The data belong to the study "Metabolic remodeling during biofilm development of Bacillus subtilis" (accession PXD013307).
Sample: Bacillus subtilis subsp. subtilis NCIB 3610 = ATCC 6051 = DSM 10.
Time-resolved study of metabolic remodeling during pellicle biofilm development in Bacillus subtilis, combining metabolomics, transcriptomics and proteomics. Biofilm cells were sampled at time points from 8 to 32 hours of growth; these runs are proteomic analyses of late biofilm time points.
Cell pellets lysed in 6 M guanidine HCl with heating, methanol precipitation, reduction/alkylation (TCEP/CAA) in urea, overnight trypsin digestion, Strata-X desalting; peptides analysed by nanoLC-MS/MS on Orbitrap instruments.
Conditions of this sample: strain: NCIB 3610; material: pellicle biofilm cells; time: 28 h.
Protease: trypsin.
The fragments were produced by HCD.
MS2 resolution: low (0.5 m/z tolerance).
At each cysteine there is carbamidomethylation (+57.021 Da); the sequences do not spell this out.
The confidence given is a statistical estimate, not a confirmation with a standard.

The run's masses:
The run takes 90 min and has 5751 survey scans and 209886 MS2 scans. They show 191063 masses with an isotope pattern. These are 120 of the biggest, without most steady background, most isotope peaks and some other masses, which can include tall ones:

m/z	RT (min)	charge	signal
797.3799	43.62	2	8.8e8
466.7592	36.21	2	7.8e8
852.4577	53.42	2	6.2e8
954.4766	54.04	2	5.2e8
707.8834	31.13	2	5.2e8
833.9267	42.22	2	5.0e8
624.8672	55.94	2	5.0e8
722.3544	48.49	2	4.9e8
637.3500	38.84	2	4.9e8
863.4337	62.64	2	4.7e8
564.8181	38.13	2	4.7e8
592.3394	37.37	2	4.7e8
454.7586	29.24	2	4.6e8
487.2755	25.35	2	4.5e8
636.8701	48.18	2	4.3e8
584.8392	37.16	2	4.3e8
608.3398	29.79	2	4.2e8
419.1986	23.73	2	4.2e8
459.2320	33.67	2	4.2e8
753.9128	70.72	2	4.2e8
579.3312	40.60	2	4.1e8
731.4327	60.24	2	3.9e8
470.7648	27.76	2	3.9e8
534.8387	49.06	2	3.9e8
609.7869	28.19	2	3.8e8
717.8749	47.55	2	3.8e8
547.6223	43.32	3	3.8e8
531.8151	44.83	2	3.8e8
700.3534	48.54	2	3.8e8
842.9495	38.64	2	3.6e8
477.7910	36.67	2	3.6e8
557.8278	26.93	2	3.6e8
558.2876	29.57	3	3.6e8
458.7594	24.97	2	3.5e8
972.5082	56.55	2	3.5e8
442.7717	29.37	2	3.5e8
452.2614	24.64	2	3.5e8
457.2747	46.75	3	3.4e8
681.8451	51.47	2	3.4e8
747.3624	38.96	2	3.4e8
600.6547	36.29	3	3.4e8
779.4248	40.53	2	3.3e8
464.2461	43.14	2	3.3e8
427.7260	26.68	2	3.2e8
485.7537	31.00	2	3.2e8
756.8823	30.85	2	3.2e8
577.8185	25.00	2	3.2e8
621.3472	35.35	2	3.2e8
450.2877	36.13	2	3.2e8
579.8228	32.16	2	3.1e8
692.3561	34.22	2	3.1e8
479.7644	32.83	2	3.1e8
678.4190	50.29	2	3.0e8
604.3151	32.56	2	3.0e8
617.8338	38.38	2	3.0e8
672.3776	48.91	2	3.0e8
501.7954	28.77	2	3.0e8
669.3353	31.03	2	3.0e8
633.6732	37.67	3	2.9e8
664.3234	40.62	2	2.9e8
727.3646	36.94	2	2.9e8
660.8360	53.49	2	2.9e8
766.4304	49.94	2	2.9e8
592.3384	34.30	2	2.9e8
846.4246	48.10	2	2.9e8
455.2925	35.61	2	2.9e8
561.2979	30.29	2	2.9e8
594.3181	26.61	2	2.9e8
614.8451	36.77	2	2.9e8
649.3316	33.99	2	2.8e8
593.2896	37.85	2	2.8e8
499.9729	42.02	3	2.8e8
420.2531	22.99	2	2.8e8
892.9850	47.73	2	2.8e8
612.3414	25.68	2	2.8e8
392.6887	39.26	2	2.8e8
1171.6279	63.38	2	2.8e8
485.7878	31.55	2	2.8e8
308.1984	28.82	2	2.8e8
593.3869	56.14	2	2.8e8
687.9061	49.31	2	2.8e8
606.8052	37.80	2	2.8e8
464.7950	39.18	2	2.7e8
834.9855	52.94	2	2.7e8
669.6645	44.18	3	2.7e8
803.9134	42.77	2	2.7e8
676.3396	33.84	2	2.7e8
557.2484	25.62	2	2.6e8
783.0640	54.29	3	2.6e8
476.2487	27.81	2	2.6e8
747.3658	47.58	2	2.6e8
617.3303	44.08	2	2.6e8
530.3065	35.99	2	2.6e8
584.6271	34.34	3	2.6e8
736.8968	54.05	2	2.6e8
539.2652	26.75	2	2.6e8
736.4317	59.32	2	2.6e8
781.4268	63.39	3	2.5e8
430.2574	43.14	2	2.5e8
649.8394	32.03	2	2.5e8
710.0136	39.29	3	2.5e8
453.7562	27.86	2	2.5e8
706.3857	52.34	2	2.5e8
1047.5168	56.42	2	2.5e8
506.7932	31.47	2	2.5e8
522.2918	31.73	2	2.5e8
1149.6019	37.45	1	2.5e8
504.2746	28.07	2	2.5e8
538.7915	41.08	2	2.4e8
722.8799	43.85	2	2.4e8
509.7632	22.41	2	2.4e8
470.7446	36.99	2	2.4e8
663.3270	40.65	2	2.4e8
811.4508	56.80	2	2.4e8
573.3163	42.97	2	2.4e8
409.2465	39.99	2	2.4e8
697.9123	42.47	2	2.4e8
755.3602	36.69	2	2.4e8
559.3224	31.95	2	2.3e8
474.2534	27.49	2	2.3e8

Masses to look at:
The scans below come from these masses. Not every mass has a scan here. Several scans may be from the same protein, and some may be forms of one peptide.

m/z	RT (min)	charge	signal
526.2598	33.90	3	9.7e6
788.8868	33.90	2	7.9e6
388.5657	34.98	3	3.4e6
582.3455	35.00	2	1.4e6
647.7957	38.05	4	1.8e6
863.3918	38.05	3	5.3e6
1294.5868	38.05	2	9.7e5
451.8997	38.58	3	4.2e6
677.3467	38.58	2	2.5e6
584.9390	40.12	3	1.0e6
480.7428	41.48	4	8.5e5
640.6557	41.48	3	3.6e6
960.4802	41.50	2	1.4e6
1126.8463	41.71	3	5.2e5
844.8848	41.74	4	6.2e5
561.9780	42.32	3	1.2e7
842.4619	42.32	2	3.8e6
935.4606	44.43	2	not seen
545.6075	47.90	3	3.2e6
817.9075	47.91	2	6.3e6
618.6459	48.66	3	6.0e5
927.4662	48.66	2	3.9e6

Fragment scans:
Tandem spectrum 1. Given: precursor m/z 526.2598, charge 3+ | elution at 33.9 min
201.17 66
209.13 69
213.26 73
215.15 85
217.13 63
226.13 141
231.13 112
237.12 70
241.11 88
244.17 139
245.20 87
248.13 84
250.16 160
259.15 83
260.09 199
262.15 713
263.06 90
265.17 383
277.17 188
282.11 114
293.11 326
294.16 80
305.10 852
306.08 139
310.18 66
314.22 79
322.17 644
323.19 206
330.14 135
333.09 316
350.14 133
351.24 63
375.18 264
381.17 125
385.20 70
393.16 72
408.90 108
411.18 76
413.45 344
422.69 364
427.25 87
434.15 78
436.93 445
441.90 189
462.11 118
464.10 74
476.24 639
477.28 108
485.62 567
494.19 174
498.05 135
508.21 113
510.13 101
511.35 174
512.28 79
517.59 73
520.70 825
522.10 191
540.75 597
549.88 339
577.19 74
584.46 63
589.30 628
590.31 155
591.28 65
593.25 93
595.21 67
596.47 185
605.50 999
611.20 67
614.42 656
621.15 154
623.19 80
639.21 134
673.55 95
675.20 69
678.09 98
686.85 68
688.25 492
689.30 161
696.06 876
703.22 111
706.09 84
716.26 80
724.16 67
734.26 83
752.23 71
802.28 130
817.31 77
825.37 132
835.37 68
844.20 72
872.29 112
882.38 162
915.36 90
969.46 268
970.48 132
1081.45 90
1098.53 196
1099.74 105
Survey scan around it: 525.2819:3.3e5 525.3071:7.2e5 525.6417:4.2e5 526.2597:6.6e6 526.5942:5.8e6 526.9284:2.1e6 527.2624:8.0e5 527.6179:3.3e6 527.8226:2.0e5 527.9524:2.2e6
Assigned peaks: 262.15 -> y2 +DK | 375.18 -> y3 +L | 476.24 -> y4 +T | 589.30 -> y5 +I | 688.25 -> y6 +V | 825.37 -> y7 +H | 413.45 -> y7++ | 882.38 -> y8 +G | 441.90 -> y8++ | 969.46 -> y9 +S | 1098.53 -> y10 +E | 549.88 -> y10++ | 614.42 -> y11++ +E | 696.06 -> y12++ +Y | 350.14 -> b2 +WY | 752.23 -> b6 | 686.85 -> y12-H2O++ | 734.26 -> b6-H2O | 322.17 -> a2 | 485.62 -> y9++ or b8-H2O++ | 477.28 -> y4 iso1 | 590.31 -> y5 iso1 | 689.30 -> y6 iso1 | 970.48 -> y9 iso1
Likeliest peptide: WYEESGHVITLDK, near certain
Source protein: Carboxylesterase (est, O32232)

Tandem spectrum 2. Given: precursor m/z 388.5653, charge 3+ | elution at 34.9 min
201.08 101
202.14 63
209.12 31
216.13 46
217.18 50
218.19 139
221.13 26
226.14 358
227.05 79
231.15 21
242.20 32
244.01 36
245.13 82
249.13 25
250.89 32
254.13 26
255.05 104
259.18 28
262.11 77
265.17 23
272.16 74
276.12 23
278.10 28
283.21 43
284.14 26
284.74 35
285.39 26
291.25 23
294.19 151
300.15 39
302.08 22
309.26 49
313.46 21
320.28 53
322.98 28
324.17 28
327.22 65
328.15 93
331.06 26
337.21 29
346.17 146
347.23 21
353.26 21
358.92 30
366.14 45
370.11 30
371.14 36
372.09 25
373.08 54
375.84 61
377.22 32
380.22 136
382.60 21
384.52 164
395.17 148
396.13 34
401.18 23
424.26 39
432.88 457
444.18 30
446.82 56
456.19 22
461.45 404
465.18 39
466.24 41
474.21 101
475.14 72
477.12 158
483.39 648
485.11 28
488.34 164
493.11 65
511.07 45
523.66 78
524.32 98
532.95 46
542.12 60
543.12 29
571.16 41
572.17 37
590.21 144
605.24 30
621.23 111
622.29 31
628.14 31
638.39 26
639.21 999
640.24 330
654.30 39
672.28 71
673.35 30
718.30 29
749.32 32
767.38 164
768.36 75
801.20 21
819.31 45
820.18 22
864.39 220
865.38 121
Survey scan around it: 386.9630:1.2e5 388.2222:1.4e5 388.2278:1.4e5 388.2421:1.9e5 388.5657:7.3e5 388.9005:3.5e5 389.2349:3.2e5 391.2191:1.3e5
Assigned peaks: 294.19 -> y2 +FK | 395.17 -> y3 +T | 639.21 -> y5 +PF | 767.38 -> y6 +K | 384.52 -> y6++ | 864.39 -> y7 +P | 432.88 -> y7++ | 483.39 -> y8++ +T | 300.15 -> b3 +VVT | 474.21 -> y8-H2O++ | 396.13 -> y3 iso1 | 640.24 -> y5 iso1 | 768.36 -> y6 iso1 | 865.38 -> y7 iso1
Likeliest peptide: VVTPKPFTFK, near certain
Source protein: Carboxylesterase (est, O32232)

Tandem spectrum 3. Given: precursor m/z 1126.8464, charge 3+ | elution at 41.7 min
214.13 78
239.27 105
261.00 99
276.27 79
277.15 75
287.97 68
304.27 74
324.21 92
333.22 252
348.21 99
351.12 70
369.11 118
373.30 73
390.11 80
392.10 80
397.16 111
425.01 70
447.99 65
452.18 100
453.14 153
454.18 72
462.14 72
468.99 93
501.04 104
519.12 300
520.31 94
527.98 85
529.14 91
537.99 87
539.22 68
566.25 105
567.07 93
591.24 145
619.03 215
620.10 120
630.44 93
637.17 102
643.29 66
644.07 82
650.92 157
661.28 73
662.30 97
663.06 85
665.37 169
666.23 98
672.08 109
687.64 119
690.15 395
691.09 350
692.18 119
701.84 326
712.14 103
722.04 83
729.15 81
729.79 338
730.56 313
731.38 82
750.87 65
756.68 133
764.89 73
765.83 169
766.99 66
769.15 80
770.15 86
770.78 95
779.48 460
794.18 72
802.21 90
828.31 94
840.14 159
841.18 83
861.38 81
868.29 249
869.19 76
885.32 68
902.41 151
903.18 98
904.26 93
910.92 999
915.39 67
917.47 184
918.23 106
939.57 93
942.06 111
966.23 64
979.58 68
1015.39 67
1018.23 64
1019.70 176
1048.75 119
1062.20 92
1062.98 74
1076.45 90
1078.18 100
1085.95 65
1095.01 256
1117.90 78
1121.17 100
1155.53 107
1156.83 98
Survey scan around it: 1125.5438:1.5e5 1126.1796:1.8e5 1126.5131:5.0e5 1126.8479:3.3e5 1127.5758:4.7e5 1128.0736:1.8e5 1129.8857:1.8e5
Assigned peaks: 333.22 -> y2 +WK | 519.12 -> y3 +W | 917.47 -> y7 | 1018.23 -> y8 +T | 1155.53 -> y9 +H | 910.92 -> y15++ | 619.03 -> b5 | 690.15 -> b6 +A | 915.39 -> b8 +PQ | 1078.18 -> b9 +Y | 729.79 -> b13++ | 779.48 -> b14++ +V | 1062.20 -> b19++ | 672.08 -> b6-H2O | 769.15 -> b7-H2O | 520.31 -> y3 iso1
Likeliest peptide: GYTCHAPQYEGHGVPPEELVHTGPEDWWK isolated at M+2, near certain
Source protein: Carboxylesterase (est, O32232)

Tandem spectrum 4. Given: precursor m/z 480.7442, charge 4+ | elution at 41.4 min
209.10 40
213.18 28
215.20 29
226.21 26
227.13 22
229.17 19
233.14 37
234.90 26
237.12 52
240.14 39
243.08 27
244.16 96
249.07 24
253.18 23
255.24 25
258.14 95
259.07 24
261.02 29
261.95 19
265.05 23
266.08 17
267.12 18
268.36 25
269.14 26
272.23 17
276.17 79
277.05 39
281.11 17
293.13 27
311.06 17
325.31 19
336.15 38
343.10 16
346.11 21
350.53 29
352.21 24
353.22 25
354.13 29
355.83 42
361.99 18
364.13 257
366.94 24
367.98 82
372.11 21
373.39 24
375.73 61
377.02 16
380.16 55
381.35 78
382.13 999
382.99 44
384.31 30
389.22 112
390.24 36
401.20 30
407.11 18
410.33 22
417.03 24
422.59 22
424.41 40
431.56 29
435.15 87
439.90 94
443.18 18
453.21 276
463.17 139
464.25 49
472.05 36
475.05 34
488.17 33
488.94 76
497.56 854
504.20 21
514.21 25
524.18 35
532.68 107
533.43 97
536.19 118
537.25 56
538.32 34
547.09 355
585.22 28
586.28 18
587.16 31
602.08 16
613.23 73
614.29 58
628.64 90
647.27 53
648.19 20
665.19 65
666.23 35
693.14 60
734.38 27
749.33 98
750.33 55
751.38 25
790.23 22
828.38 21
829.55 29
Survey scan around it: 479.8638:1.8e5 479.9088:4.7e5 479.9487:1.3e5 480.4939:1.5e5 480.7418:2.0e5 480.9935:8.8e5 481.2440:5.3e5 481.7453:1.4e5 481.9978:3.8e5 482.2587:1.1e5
Assigned peaks: 276.17 -> y2 +EK | 389.22 -> y3 +L | 536.19 -> y4 +F | 665.19 -> y5 +E | 828.38 -> y6 +Y | 514.21 -> b4 | 613.23 -> b5 +V | 439.90 -> b7++ +HQ | 497.56 -> b8++ +D | 547.09 -> b9++ +V | 628.64 -> b10++ +Y | 390.24 -> y3 iso1 | 537.25 -> y4 iso1 | 666.23 -> y5 iso1
Likeliest peptide: ERDLVHQDVYEFLEK, near certain
Source protein: Carboxylesterase (est, O32232)

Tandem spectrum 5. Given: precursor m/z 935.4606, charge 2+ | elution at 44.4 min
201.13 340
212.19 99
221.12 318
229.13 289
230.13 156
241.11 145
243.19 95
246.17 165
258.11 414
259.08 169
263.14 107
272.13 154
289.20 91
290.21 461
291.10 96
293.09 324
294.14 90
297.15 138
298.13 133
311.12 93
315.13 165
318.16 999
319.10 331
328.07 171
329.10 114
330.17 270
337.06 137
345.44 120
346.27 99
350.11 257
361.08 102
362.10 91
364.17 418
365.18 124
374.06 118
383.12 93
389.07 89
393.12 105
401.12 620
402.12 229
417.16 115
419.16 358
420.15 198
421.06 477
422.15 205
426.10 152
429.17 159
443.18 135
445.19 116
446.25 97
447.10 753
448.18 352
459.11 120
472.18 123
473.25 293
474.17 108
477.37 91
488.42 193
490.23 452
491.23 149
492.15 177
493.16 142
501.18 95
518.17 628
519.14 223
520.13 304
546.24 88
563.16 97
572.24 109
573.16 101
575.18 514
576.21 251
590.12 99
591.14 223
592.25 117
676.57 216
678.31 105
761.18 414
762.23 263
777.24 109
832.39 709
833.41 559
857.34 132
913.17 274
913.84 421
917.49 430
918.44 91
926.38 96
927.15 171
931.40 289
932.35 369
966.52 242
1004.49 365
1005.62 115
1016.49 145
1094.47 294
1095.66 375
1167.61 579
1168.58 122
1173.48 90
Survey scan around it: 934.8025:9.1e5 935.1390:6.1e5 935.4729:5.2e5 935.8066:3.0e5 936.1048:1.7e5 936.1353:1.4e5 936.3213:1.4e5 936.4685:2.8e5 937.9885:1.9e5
Assigned peaks: 246.17 -> y2 +AR | 374.06 -> y3 +Q | 473.25 -> y4 +V | 917.49 -> y8 | 1004.49 -> y9 +S | 1167.61 -> y10 +Y | 229.13 -> b2 +NN | 328.07 -> b3 +V | 443.18 -> b4 +D | 590.12 -> b5 +M(+15.99) | 212.19 -> b2-NH3 | 311.12 -> b3-NH3 | 426.10 -> b4-NH3 | 201.13 -> a2 | 572.24 -> y5 or b5-H2O | 926.38 -> precursor-H2O++ | 474.17 -> y4 iso1 | 918.44 -> y8 iso1 | 1005.62 -> y9 iso1 | 1168.58 -> y10 iso1
Likeliest peptide: NNVDM(+15.99)IYSPTFVVQAR, near certain
Source protein: Carboxylesterase (est, O32232)

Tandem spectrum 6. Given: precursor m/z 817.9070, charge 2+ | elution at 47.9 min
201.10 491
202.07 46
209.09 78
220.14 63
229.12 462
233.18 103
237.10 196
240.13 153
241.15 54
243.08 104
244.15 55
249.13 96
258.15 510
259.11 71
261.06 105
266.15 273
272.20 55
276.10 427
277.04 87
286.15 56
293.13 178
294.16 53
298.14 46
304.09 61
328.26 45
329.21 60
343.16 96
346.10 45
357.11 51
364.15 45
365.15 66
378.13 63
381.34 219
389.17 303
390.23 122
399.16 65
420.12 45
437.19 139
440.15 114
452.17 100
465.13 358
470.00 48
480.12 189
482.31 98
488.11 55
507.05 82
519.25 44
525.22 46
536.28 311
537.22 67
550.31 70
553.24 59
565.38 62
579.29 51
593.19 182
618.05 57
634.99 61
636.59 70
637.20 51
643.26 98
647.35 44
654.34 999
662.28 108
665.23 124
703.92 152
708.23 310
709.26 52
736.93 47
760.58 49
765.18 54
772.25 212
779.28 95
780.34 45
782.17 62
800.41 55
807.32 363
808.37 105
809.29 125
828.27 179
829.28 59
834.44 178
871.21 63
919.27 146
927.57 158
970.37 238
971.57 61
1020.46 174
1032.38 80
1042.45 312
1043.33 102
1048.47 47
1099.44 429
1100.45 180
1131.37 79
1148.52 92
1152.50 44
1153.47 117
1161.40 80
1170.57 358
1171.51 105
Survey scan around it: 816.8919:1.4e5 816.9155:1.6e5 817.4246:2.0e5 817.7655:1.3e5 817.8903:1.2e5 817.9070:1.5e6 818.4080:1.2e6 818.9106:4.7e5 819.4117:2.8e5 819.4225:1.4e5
Compared with scan 4, the neutral mass is about 285.15 Da lighter. Recurring here: scan 4's y2, y3, y4, y5 and y6. Moved by the same mass: that scan's b4 to 229.12 (b2 here), b5 to 328.26 (b3 here).
Assigned peaks: 276.10 -> y2 +EK | 389.17 -> y3 +L | 536.28 -> y4 +F | 665.23 -> y5 +E | 828.27 -> y6 +Y | 927.57 -> y7 +V | 1042.45 -> y8 +D | 1170.57 -> y9 +Q | 654.34 -> y10++ +H | 703.92 -> y11++ +V | 229.12 -> b2 +DL | 328.26 -> b3 +V | 465.13 -> b4 +H | 593.19 -> b5 +Q | 708.23 -> b6 +D | 807.32 -> b7 +V | 970.37 -> b8 +Y | 1099.44 -> b9 +E | 519.25 -> y4-NH3 | 647.35 -> y5-H2O | 1152.50 -> y9-H2O | 1153.47 -> y9-NH3 | 201.10 -> a2 | 437.19 -> a4 | 537.22 -> y4 iso1 | 709.26 -> b6 iso1 | 808.37 -> b7 iso1 | 829.28 -> y6 iso1 | 971.57 -> b8 iso1 | 1043.33 -> y8 iso1 | 1100.45 -> b9 iso1 | 1171.51 -> y9 iso1
Likeliest peptide: DLVHQDVYEFLEK, near certain
Source protein: Carboxylesterase (est, O32232)

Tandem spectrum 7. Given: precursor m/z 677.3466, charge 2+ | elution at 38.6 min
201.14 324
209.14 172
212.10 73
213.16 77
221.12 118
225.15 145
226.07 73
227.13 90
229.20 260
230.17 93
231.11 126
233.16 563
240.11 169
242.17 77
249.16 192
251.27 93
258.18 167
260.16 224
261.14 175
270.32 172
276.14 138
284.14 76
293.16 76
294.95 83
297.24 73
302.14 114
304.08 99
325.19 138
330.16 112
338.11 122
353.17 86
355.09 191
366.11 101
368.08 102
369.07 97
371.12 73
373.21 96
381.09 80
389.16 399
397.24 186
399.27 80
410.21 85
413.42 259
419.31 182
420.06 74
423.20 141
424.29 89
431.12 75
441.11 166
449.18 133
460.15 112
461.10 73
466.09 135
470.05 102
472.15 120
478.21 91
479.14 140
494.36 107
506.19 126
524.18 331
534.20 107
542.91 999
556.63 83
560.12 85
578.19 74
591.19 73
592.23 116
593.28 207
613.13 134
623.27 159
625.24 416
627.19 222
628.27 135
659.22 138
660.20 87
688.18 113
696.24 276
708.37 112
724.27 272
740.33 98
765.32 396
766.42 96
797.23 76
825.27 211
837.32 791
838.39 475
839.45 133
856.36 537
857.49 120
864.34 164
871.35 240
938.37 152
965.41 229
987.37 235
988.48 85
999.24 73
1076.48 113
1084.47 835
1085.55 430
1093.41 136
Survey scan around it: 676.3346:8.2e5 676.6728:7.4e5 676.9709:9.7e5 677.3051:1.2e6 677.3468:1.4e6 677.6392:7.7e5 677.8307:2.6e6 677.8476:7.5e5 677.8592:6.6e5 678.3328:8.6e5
Assigned peaks: 260.16 -> y2 +IK | 397.24 -> y3 +H | 625.24 -> y5 +PM | 696.24 -> y6 +A | 856.36 -> y7 +C | 987.37 -> y8 +M | 494.36 -> y8++ | 1084.47 -> y9 +P | 542.91 -> y9++ | 592.23 -> y10++ +V | 857.49 -> y7 iso1 | 988.48 -> y8 iso1 | 1085.55 -> y9 iso1
Likeliest peptide: GIVPMCAPMHIK, near certain
Source protein: Carboxylesterase (est, O32232)

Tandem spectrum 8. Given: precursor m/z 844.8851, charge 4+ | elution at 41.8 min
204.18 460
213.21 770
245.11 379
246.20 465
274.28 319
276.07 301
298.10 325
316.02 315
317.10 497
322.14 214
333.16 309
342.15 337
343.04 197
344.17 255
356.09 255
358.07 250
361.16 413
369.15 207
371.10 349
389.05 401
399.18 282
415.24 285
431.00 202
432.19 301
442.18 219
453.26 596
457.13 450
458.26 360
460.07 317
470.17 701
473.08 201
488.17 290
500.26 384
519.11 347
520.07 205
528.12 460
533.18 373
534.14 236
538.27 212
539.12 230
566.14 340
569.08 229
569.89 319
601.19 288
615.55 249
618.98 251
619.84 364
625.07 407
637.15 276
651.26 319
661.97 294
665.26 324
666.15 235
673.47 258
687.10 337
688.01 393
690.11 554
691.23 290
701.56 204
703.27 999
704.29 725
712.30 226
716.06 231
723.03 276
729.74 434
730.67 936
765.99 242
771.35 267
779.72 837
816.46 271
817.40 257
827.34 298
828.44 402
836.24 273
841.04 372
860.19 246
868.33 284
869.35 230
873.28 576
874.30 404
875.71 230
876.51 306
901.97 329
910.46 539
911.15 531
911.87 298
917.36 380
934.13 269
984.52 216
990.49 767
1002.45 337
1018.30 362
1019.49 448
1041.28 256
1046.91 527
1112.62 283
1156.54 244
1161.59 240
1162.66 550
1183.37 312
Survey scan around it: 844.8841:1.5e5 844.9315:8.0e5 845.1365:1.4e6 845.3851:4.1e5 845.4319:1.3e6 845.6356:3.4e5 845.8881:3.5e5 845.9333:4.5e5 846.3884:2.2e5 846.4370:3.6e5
Assigned peaks: 333.16 -> y2 +WK | 519.11 -> y3 +W | 917.36 -> y7 | 1018.30 -> y8 +T | 910.46 -> y15++ | 322.14 -> b3 +GYT | 701.56 -> b12++ | 779.72 -> b14++ +GV | 876.51 -> b16++ +PP | 601.19 -> b5-H2O
Likeliest peptide: GYTCHAPQYEGHGVPPEELVHTGPEDWWK, very likely
Source protein: Carboxylesterase (est, O32232)

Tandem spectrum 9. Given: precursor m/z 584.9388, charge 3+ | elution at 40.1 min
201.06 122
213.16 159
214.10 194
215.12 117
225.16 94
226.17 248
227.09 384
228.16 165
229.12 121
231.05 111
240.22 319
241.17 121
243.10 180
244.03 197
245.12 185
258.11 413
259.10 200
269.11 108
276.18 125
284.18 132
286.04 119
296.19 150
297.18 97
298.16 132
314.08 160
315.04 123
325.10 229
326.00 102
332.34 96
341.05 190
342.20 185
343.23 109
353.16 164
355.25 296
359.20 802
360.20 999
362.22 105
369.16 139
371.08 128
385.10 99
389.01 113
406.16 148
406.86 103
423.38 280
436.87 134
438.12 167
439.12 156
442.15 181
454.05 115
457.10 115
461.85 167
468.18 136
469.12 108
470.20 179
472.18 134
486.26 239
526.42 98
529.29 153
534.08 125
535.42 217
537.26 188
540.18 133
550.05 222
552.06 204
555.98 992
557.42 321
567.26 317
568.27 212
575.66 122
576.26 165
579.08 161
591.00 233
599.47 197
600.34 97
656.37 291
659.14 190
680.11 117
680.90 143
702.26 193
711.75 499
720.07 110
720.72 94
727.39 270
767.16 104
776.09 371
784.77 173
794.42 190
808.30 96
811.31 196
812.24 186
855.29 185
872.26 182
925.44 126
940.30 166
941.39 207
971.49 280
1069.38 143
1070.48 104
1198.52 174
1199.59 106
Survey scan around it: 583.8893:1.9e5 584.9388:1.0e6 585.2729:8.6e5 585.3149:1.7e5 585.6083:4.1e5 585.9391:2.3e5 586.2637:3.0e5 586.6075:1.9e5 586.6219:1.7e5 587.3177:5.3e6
Assigned peaks: 276.18 -> y2 +EK | 423.38 -> y3 +F | 811.31 -> y6 +MKE | 940.30 -> y7 +E | 1069.38 -> y8 +E | 535.42 -> y8++ | 1198.52 -> y9 +E | 784.77 -> y12++ +EQI | 555.98 -> y13+++ +P | 314.08 -> b3 +SPE | 442.15 -> b4 +Q | 258.11 -> y2-H2O | 776.09 -> y12-H2O++ | 406.16 -> y3-NH3 or y6++ | 537.26 -> b9++ or b5-H2O | 656.37 -> y10++ or a6 | 1070.48 -> y8 iso1 | 1199.59 -> y9 iso1
Likeliest peptide: SPEQIEEEMKEFEK, near certain
Source protein: Carboxylesterase (est, O32232)

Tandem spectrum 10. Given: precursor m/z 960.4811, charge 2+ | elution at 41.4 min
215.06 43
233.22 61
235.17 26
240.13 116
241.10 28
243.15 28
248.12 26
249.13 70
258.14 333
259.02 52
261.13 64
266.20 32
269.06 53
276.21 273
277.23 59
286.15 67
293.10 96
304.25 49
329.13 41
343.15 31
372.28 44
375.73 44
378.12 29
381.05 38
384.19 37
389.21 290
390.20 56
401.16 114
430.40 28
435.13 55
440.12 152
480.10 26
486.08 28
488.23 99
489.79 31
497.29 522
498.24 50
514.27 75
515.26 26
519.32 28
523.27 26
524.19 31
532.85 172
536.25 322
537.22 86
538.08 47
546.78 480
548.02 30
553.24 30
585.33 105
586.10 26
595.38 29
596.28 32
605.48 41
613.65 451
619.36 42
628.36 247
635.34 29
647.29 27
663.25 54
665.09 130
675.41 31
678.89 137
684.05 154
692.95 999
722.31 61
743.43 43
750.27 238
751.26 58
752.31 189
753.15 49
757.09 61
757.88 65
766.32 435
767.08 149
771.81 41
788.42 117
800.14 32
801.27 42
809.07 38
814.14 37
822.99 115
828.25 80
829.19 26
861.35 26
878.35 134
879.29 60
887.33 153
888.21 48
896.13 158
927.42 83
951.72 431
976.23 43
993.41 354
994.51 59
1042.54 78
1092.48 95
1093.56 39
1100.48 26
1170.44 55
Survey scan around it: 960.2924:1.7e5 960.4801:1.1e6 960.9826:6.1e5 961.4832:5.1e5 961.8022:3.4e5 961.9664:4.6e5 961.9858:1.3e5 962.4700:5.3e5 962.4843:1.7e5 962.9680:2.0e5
Same neutral mass as scan 4, in a different charge state and at about the same time. Shared peaks include scan 4's b4, b9++, b10++, y2, y3, y4, y5 and y6.
Assigned peaks: 276.21 -> y2 +EK | 389.21 -> y3 +L | 536.25 -> y4 +F | 665.09 -> y5 +E | 828.25 -> y6 +Y | 927.42 -> y7 +V | 1042.54 -> y8 +D | 1170.44 -> y9 +Q | 896.13 -> y14++ | 286.15 -> b2 +ER | 401.16 -> b3 +D | 514.27 -> b4 +L | 750.27 -> b6 +VH | 878.35 -> b7 +Q | 993.41 -> b8 +D | 1092.48 -> b9 +V | 546.78 -> b9++ | 628.36 -> b10++ +Y | 692.95 -> b11++ +E | 766.32 -> b12++ +F | 822.99 -> b13++ +L | 519.32 -> y4-NH3 | 647.29 -> y5-H2O | 269.06 -> b2-NH3 | 384.19 -> b3-NH3 | 595.38 -> b5-H2O | 596.28 -> b5-NH3 | 861.35 -> b7-NH3 | 258.14 -> a2 | 585.33 -> a5 | 722.31 -> a6 | 497.29 -> b8++ or b4-NH3 | 951.72 -> precursor-H2O++ | 390.20 -> y3 iso1 | 515.26 -> b4 iso1 | 537.22 -> y4 iso1 | 751.26 -> b6 iso1 | 829.19 -> y6 iso1 | 879.29 -> b7 iso1 | 994.51 -> b8 iso1 | 1093.56 -> b9 iso1
Likeliest peptide: ERDLVHQDVYEFLEK, near certain
Source protein: Carboxylesterase (est, O32232)

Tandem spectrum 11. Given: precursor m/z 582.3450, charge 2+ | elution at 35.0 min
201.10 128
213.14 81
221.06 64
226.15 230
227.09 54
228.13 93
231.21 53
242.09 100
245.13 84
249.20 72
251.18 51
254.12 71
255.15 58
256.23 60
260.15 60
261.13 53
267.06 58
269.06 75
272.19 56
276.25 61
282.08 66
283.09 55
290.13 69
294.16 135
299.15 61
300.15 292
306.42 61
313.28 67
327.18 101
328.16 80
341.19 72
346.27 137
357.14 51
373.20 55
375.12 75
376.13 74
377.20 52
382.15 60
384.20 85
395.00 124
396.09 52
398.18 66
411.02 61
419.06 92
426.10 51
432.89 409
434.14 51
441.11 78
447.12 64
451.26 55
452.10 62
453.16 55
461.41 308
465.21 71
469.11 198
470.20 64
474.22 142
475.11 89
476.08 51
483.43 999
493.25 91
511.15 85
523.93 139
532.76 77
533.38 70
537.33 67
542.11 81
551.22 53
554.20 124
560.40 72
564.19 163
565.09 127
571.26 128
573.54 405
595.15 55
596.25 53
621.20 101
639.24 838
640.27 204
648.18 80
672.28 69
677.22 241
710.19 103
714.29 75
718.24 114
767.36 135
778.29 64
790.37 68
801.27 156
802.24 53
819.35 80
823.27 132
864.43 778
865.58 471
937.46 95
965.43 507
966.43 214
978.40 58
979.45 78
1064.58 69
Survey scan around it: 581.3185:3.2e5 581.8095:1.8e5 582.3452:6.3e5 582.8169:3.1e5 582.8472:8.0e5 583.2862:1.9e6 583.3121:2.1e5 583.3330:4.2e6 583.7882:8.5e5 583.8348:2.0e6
The same neutral mass as scan 2, in a different charge state and at about the same time. The peaks in common include that scan's b3, y2, y5, y6, y6++, y7, y7++ and y8++.
Assigned peaks: 294.16 -> y2 +FK | 542.11 -> y4 +FT | 639.24 -> y5 +P | 767.36 -> y6 +K | 384.20 -> y6++ | 864.43 -> y7 +P | 432.89 -> y7++ | 965.43 -> y8 +T | 483.43 -> y8++ | 1064.58 -> y9 +V | 300.15 -> b3 +VVT | 282.08 -> b3-H2O | 272.19 -> a3 | 573.54 -> precursor-H2O++ | 640.27 -> y5 iso1 | 865.58 -> y7 iso1 | 966.43 -> y8 iso1
Likeliest peptide: VVTPKPFTFK, near certain
Source protein: Carboxylesterase (est, O32232)

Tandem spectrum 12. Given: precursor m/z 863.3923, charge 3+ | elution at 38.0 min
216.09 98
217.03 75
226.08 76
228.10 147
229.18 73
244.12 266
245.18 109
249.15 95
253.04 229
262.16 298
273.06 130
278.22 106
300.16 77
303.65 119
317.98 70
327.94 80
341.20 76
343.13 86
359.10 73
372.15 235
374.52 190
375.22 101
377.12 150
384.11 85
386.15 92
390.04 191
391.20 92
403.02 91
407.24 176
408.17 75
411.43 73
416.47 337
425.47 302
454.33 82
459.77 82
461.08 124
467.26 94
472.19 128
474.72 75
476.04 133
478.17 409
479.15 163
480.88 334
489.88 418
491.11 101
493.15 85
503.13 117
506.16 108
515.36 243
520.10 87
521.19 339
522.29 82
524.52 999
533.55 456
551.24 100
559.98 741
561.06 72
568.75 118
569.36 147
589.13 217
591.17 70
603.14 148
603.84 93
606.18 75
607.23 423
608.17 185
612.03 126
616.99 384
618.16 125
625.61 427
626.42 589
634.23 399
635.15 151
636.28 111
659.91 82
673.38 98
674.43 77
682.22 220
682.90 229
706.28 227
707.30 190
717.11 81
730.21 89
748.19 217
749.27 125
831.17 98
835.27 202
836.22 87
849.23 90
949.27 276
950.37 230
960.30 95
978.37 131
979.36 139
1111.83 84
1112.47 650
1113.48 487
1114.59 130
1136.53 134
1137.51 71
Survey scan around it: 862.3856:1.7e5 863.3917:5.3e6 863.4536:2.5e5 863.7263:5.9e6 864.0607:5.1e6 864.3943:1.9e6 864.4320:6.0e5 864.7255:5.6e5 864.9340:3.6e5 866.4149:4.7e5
Assigned peaks: 262.16 -> y2 +DK | 377.12 -> y3 +D | 478.17 -> y4 +T | 607.23 -> y5 +E | 706.28 -> y6 +V | 835.27 -> y7 +E | 949.27 -> y8 +N | 1112.47 -> y9 +Y | 253.04 -> b2 +HD | 390.04 -> b3 +H | 521.19 -> b4 +M | 634.23 -> b5 +I | 748.19 -> b6 +N | 425.47 -> b7++ +T | 978.37 -> b8 +E | 489.88 -> b8++ | 1136.53 -> b10 +SA | 568.75 -> b10++ | 625.61 -> b11++ +N | 682.22 -> b12++ +I | 244.12 -> y2-H2O | 359.10 -> y3-H2O | 372.15 -> b3-H2O | 503.13 -> b4-H2O | 606.18 -> a5 | 493.15 -> a4 or b13+++ | 479.15 -> y4 iso1 | 522.29 -> b4 iso1 | 608.17 -> y5 iso1 | 635.15 -> b5 iso1 | 749.27 -> b6 iso1 | 836.22 -> y7 iso1 | 1113.48 -> y9 iso1 | 1137.51 -> b10 iso1
Likeliest peptide: HDHMINTESANIIYNEVETDDK, near certain
Source protein: Carboxylesterase (est, O32232)

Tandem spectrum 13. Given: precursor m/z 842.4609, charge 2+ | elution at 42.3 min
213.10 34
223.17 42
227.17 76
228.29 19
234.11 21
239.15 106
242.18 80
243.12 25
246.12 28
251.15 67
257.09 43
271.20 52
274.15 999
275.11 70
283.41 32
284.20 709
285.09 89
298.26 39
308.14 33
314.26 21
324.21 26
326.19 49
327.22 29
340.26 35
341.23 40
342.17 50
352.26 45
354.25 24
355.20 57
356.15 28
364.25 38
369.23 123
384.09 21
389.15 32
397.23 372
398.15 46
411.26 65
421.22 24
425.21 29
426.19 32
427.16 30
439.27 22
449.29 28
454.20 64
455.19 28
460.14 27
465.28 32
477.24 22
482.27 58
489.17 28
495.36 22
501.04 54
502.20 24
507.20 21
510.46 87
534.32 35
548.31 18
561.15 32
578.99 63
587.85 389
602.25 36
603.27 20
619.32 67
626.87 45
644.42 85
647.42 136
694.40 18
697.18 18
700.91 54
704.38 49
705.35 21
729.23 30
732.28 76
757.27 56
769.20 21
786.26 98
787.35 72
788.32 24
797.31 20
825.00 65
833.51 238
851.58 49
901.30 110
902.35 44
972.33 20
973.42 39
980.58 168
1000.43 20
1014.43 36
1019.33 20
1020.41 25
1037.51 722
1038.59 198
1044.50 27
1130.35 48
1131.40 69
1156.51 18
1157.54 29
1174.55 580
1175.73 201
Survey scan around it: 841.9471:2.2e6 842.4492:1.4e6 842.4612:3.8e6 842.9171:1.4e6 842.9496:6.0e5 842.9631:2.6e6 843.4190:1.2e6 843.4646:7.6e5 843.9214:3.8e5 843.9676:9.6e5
Assigned peaks: 274.15 -> y2 +VR | 389.15 -> y3 +D | 732.28 -> y7 | 980.58 -> y9 +FT | 1037.51 -> y10 +G | 1174.55 -> y11 +H | 587.85 -> y11++ | 644.42 -> y12++ +L | 284.20 -> b3 +AVL | 397.23 -> b4 +L | 510.46 -> b5 +L | 647.42 -> b6 +H | 704.38 -> b7 +G | 851.58 -> b8 +F | 1156.51 -> y11-H2O | 1157.54 -> y11-NH3 | 369.23 -> a4 | 398.15 -> b4 iso1 | 705.35 -> b7 iso1 | 1038.59 -> y10 iso1 | 1175.73 -> y11 iso1
Likeliest peptide: AVLLLHGFTGNTADVR, near certain
Source protein: Carboxylesterase (est, O32232)

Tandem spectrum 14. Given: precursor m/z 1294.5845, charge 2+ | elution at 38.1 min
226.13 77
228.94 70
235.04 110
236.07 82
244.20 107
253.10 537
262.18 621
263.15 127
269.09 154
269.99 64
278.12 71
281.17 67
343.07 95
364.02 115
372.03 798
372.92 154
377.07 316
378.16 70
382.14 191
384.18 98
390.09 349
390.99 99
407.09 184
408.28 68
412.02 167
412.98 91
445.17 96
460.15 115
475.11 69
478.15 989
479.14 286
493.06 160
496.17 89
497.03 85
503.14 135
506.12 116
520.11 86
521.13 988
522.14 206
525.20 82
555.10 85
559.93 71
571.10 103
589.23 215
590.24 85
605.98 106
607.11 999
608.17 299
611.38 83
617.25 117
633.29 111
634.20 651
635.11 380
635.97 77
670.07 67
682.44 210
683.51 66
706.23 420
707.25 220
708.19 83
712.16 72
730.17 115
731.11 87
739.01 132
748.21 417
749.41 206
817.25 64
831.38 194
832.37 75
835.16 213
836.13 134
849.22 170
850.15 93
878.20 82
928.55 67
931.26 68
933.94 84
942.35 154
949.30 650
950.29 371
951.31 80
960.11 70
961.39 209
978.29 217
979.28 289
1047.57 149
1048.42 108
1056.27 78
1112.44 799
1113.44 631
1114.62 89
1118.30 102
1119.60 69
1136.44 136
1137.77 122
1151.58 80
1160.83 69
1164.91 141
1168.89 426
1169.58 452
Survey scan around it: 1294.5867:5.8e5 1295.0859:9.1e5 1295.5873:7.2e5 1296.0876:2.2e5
The same neutral mass as scan 12, at another charge and at about the same time. The peaks in common include that scan's y2, y3, y4, y5, y6, y7, y8 and y9.
Assigned peaks: 262.18 -> y2 +DK | 377.07 -> y3 +D | 478.15 -> y4 +T | 607.11 -> y5 +E | 706.23 -> y6 +V | 835.16 -> y7 +E | 949.30 -> y8 +N | 1112.44 -> y9 +Y | 1168.89 -> y20++ | 253.10 -> b2 +HD | 390.09 -> b3 +H | 521.13 -> b4 +M | 634.20 -> b5 +I | 748.21 -> b6 +N | 849.22 -> b7 +T | 978.29 -> b8 +E | 1136.44 -> b10 +SA | 460.15 -> y4-H2O | 817.25 -> y7-H2O | 931.26 -> y8-H2O | 235.04 -> b2-H2O | 372.03 -> b3-H2O | 503.14 -> b4-H2O | 730.17 -> b6-H2O | 961.39 -> b8-NH3 | 1118.30 -> b10-H2O | 493.06 -> a4 | 372.92 -> b3-H2O iso1 | 378.16 -> y3 iso1 | 390.99 -> b3 iso1 | 479.14 -> y4 iso1 | 522.14 -> b4 iso1 | 608.17 -> y5 iso1 | 707.25 -> y6 iso1 | 836.13 -> y7 iso1 | 850.15 -> b7 iso1 | 950.29 -> y8 iso1 | 1113.44 -> y9 iso1
Likeliest peptide: HDHMINTESANIIYNEVETDDK, near certain
Source protein: Carboxylesterase (est, O32232)

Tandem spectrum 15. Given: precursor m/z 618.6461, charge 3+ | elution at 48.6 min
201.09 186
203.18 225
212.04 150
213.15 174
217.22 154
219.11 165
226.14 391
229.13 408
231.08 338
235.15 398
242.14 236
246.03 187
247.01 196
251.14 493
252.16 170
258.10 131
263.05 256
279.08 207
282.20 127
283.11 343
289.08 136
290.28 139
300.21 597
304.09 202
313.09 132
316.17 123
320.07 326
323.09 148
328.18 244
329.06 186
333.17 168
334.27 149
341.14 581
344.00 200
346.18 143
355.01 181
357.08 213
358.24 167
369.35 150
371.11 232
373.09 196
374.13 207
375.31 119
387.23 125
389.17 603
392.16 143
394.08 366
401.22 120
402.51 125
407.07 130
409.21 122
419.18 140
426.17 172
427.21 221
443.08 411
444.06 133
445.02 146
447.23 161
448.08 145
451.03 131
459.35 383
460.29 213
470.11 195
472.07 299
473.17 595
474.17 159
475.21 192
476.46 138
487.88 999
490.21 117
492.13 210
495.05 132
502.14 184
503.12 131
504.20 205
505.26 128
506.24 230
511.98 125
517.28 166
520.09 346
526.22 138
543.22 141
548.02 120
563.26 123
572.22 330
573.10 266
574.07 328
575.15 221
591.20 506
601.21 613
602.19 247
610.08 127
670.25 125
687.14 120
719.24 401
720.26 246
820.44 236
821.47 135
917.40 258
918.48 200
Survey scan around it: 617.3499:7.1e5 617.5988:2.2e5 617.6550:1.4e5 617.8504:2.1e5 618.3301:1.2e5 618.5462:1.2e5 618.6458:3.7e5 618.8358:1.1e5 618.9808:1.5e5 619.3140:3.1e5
Relative to scan 5, the neutral mass is about 15.99 Da lighter. Shared peaks include scan 5's b2, b4, y2, y3, y4 and y8. Shifted by that mass: that scan's b5 to 574.07.
Assigned peaks: 246.03 -> y2 +AR | 374.13 -> y3 +Q | 473.17 -> y4 +V | 572.22 -> y5 +V | 719.24 -> y6 +F | 820.44 -> y7 +T | 917.40 -> y8 +P | 459.35 -> y8++ | 229.13 -> b2 +NN | 443.08 -> b4 +VD | 574.07 -> b5 +M | 687.14 -> b6 +I | 357.08 -> y3-NH3 | 300.21 -> a3 | 444.06 -> b4 iso1 | 474.17 -> y4 iso1 | 720.26 -> y6 iso1 | 821.47 -> y7 iso1
Likeliest peptide: NNVDMIYSPTFVVQAR, near certain
Source protein: Carboxylesterase (est, O32232)

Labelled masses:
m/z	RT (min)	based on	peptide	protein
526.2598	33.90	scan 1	WYEESGHVITLDK	est
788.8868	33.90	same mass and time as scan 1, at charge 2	WYEESGHVITLDK	est
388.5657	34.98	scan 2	VVTPKPFTFK	est
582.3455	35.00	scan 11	VVTPKPFTFK	est
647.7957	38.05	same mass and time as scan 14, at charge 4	HDHMINTESANIIYNEVETDDK	est
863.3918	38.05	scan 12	HDHMINTESANIIYNEVETDDK	est
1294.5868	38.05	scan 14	HDHMINTESANIIYNEVETDDK	est
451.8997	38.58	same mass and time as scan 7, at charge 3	GIVPMCAPMHIK	est
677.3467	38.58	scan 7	GIVPMCAPMHIK	est
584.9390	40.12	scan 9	SPEQIEEEMKEFEK	est
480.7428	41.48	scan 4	ERDLVHQDVYEFLEK	est
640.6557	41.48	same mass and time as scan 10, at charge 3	ERDLVHQDVYEFLEK	est
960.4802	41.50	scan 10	ERDLVHQDVYEFLEK	est
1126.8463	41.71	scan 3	GYTCHAPQYEGHGVPPEELVHTGPEDWWK isolated at M+2	est
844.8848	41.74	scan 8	GYTCHAPQYEGHGVPPEELVHTGPEDWWK	est
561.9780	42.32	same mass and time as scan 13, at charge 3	AVLLLHGFTGNTADVR	est
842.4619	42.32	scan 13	AVLLLHGFTGNTADVR	est
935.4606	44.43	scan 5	NNVDM(+15.99)IYSPTFVVQAR	est
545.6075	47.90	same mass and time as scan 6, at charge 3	DLVHQDVYEFLEK	est
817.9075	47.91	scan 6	DLVHQDVYEFLEK	est
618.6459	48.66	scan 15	NNVDMIYSPTFVVQAR	est
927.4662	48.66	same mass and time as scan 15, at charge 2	NNVDMIYSPTFVVQAR	est

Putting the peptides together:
- Scans 1, 2, 3, 4, 5, 6, 7, 8, 9, 10, 11, 12, 13, 14 and 15: 10 peptides of Carboxylesterase (est, O32232). These scans cover residues 3-12, 17-32, 42-70, 110-121, 144-157, 175-212 and 216-243 of its 246 residues.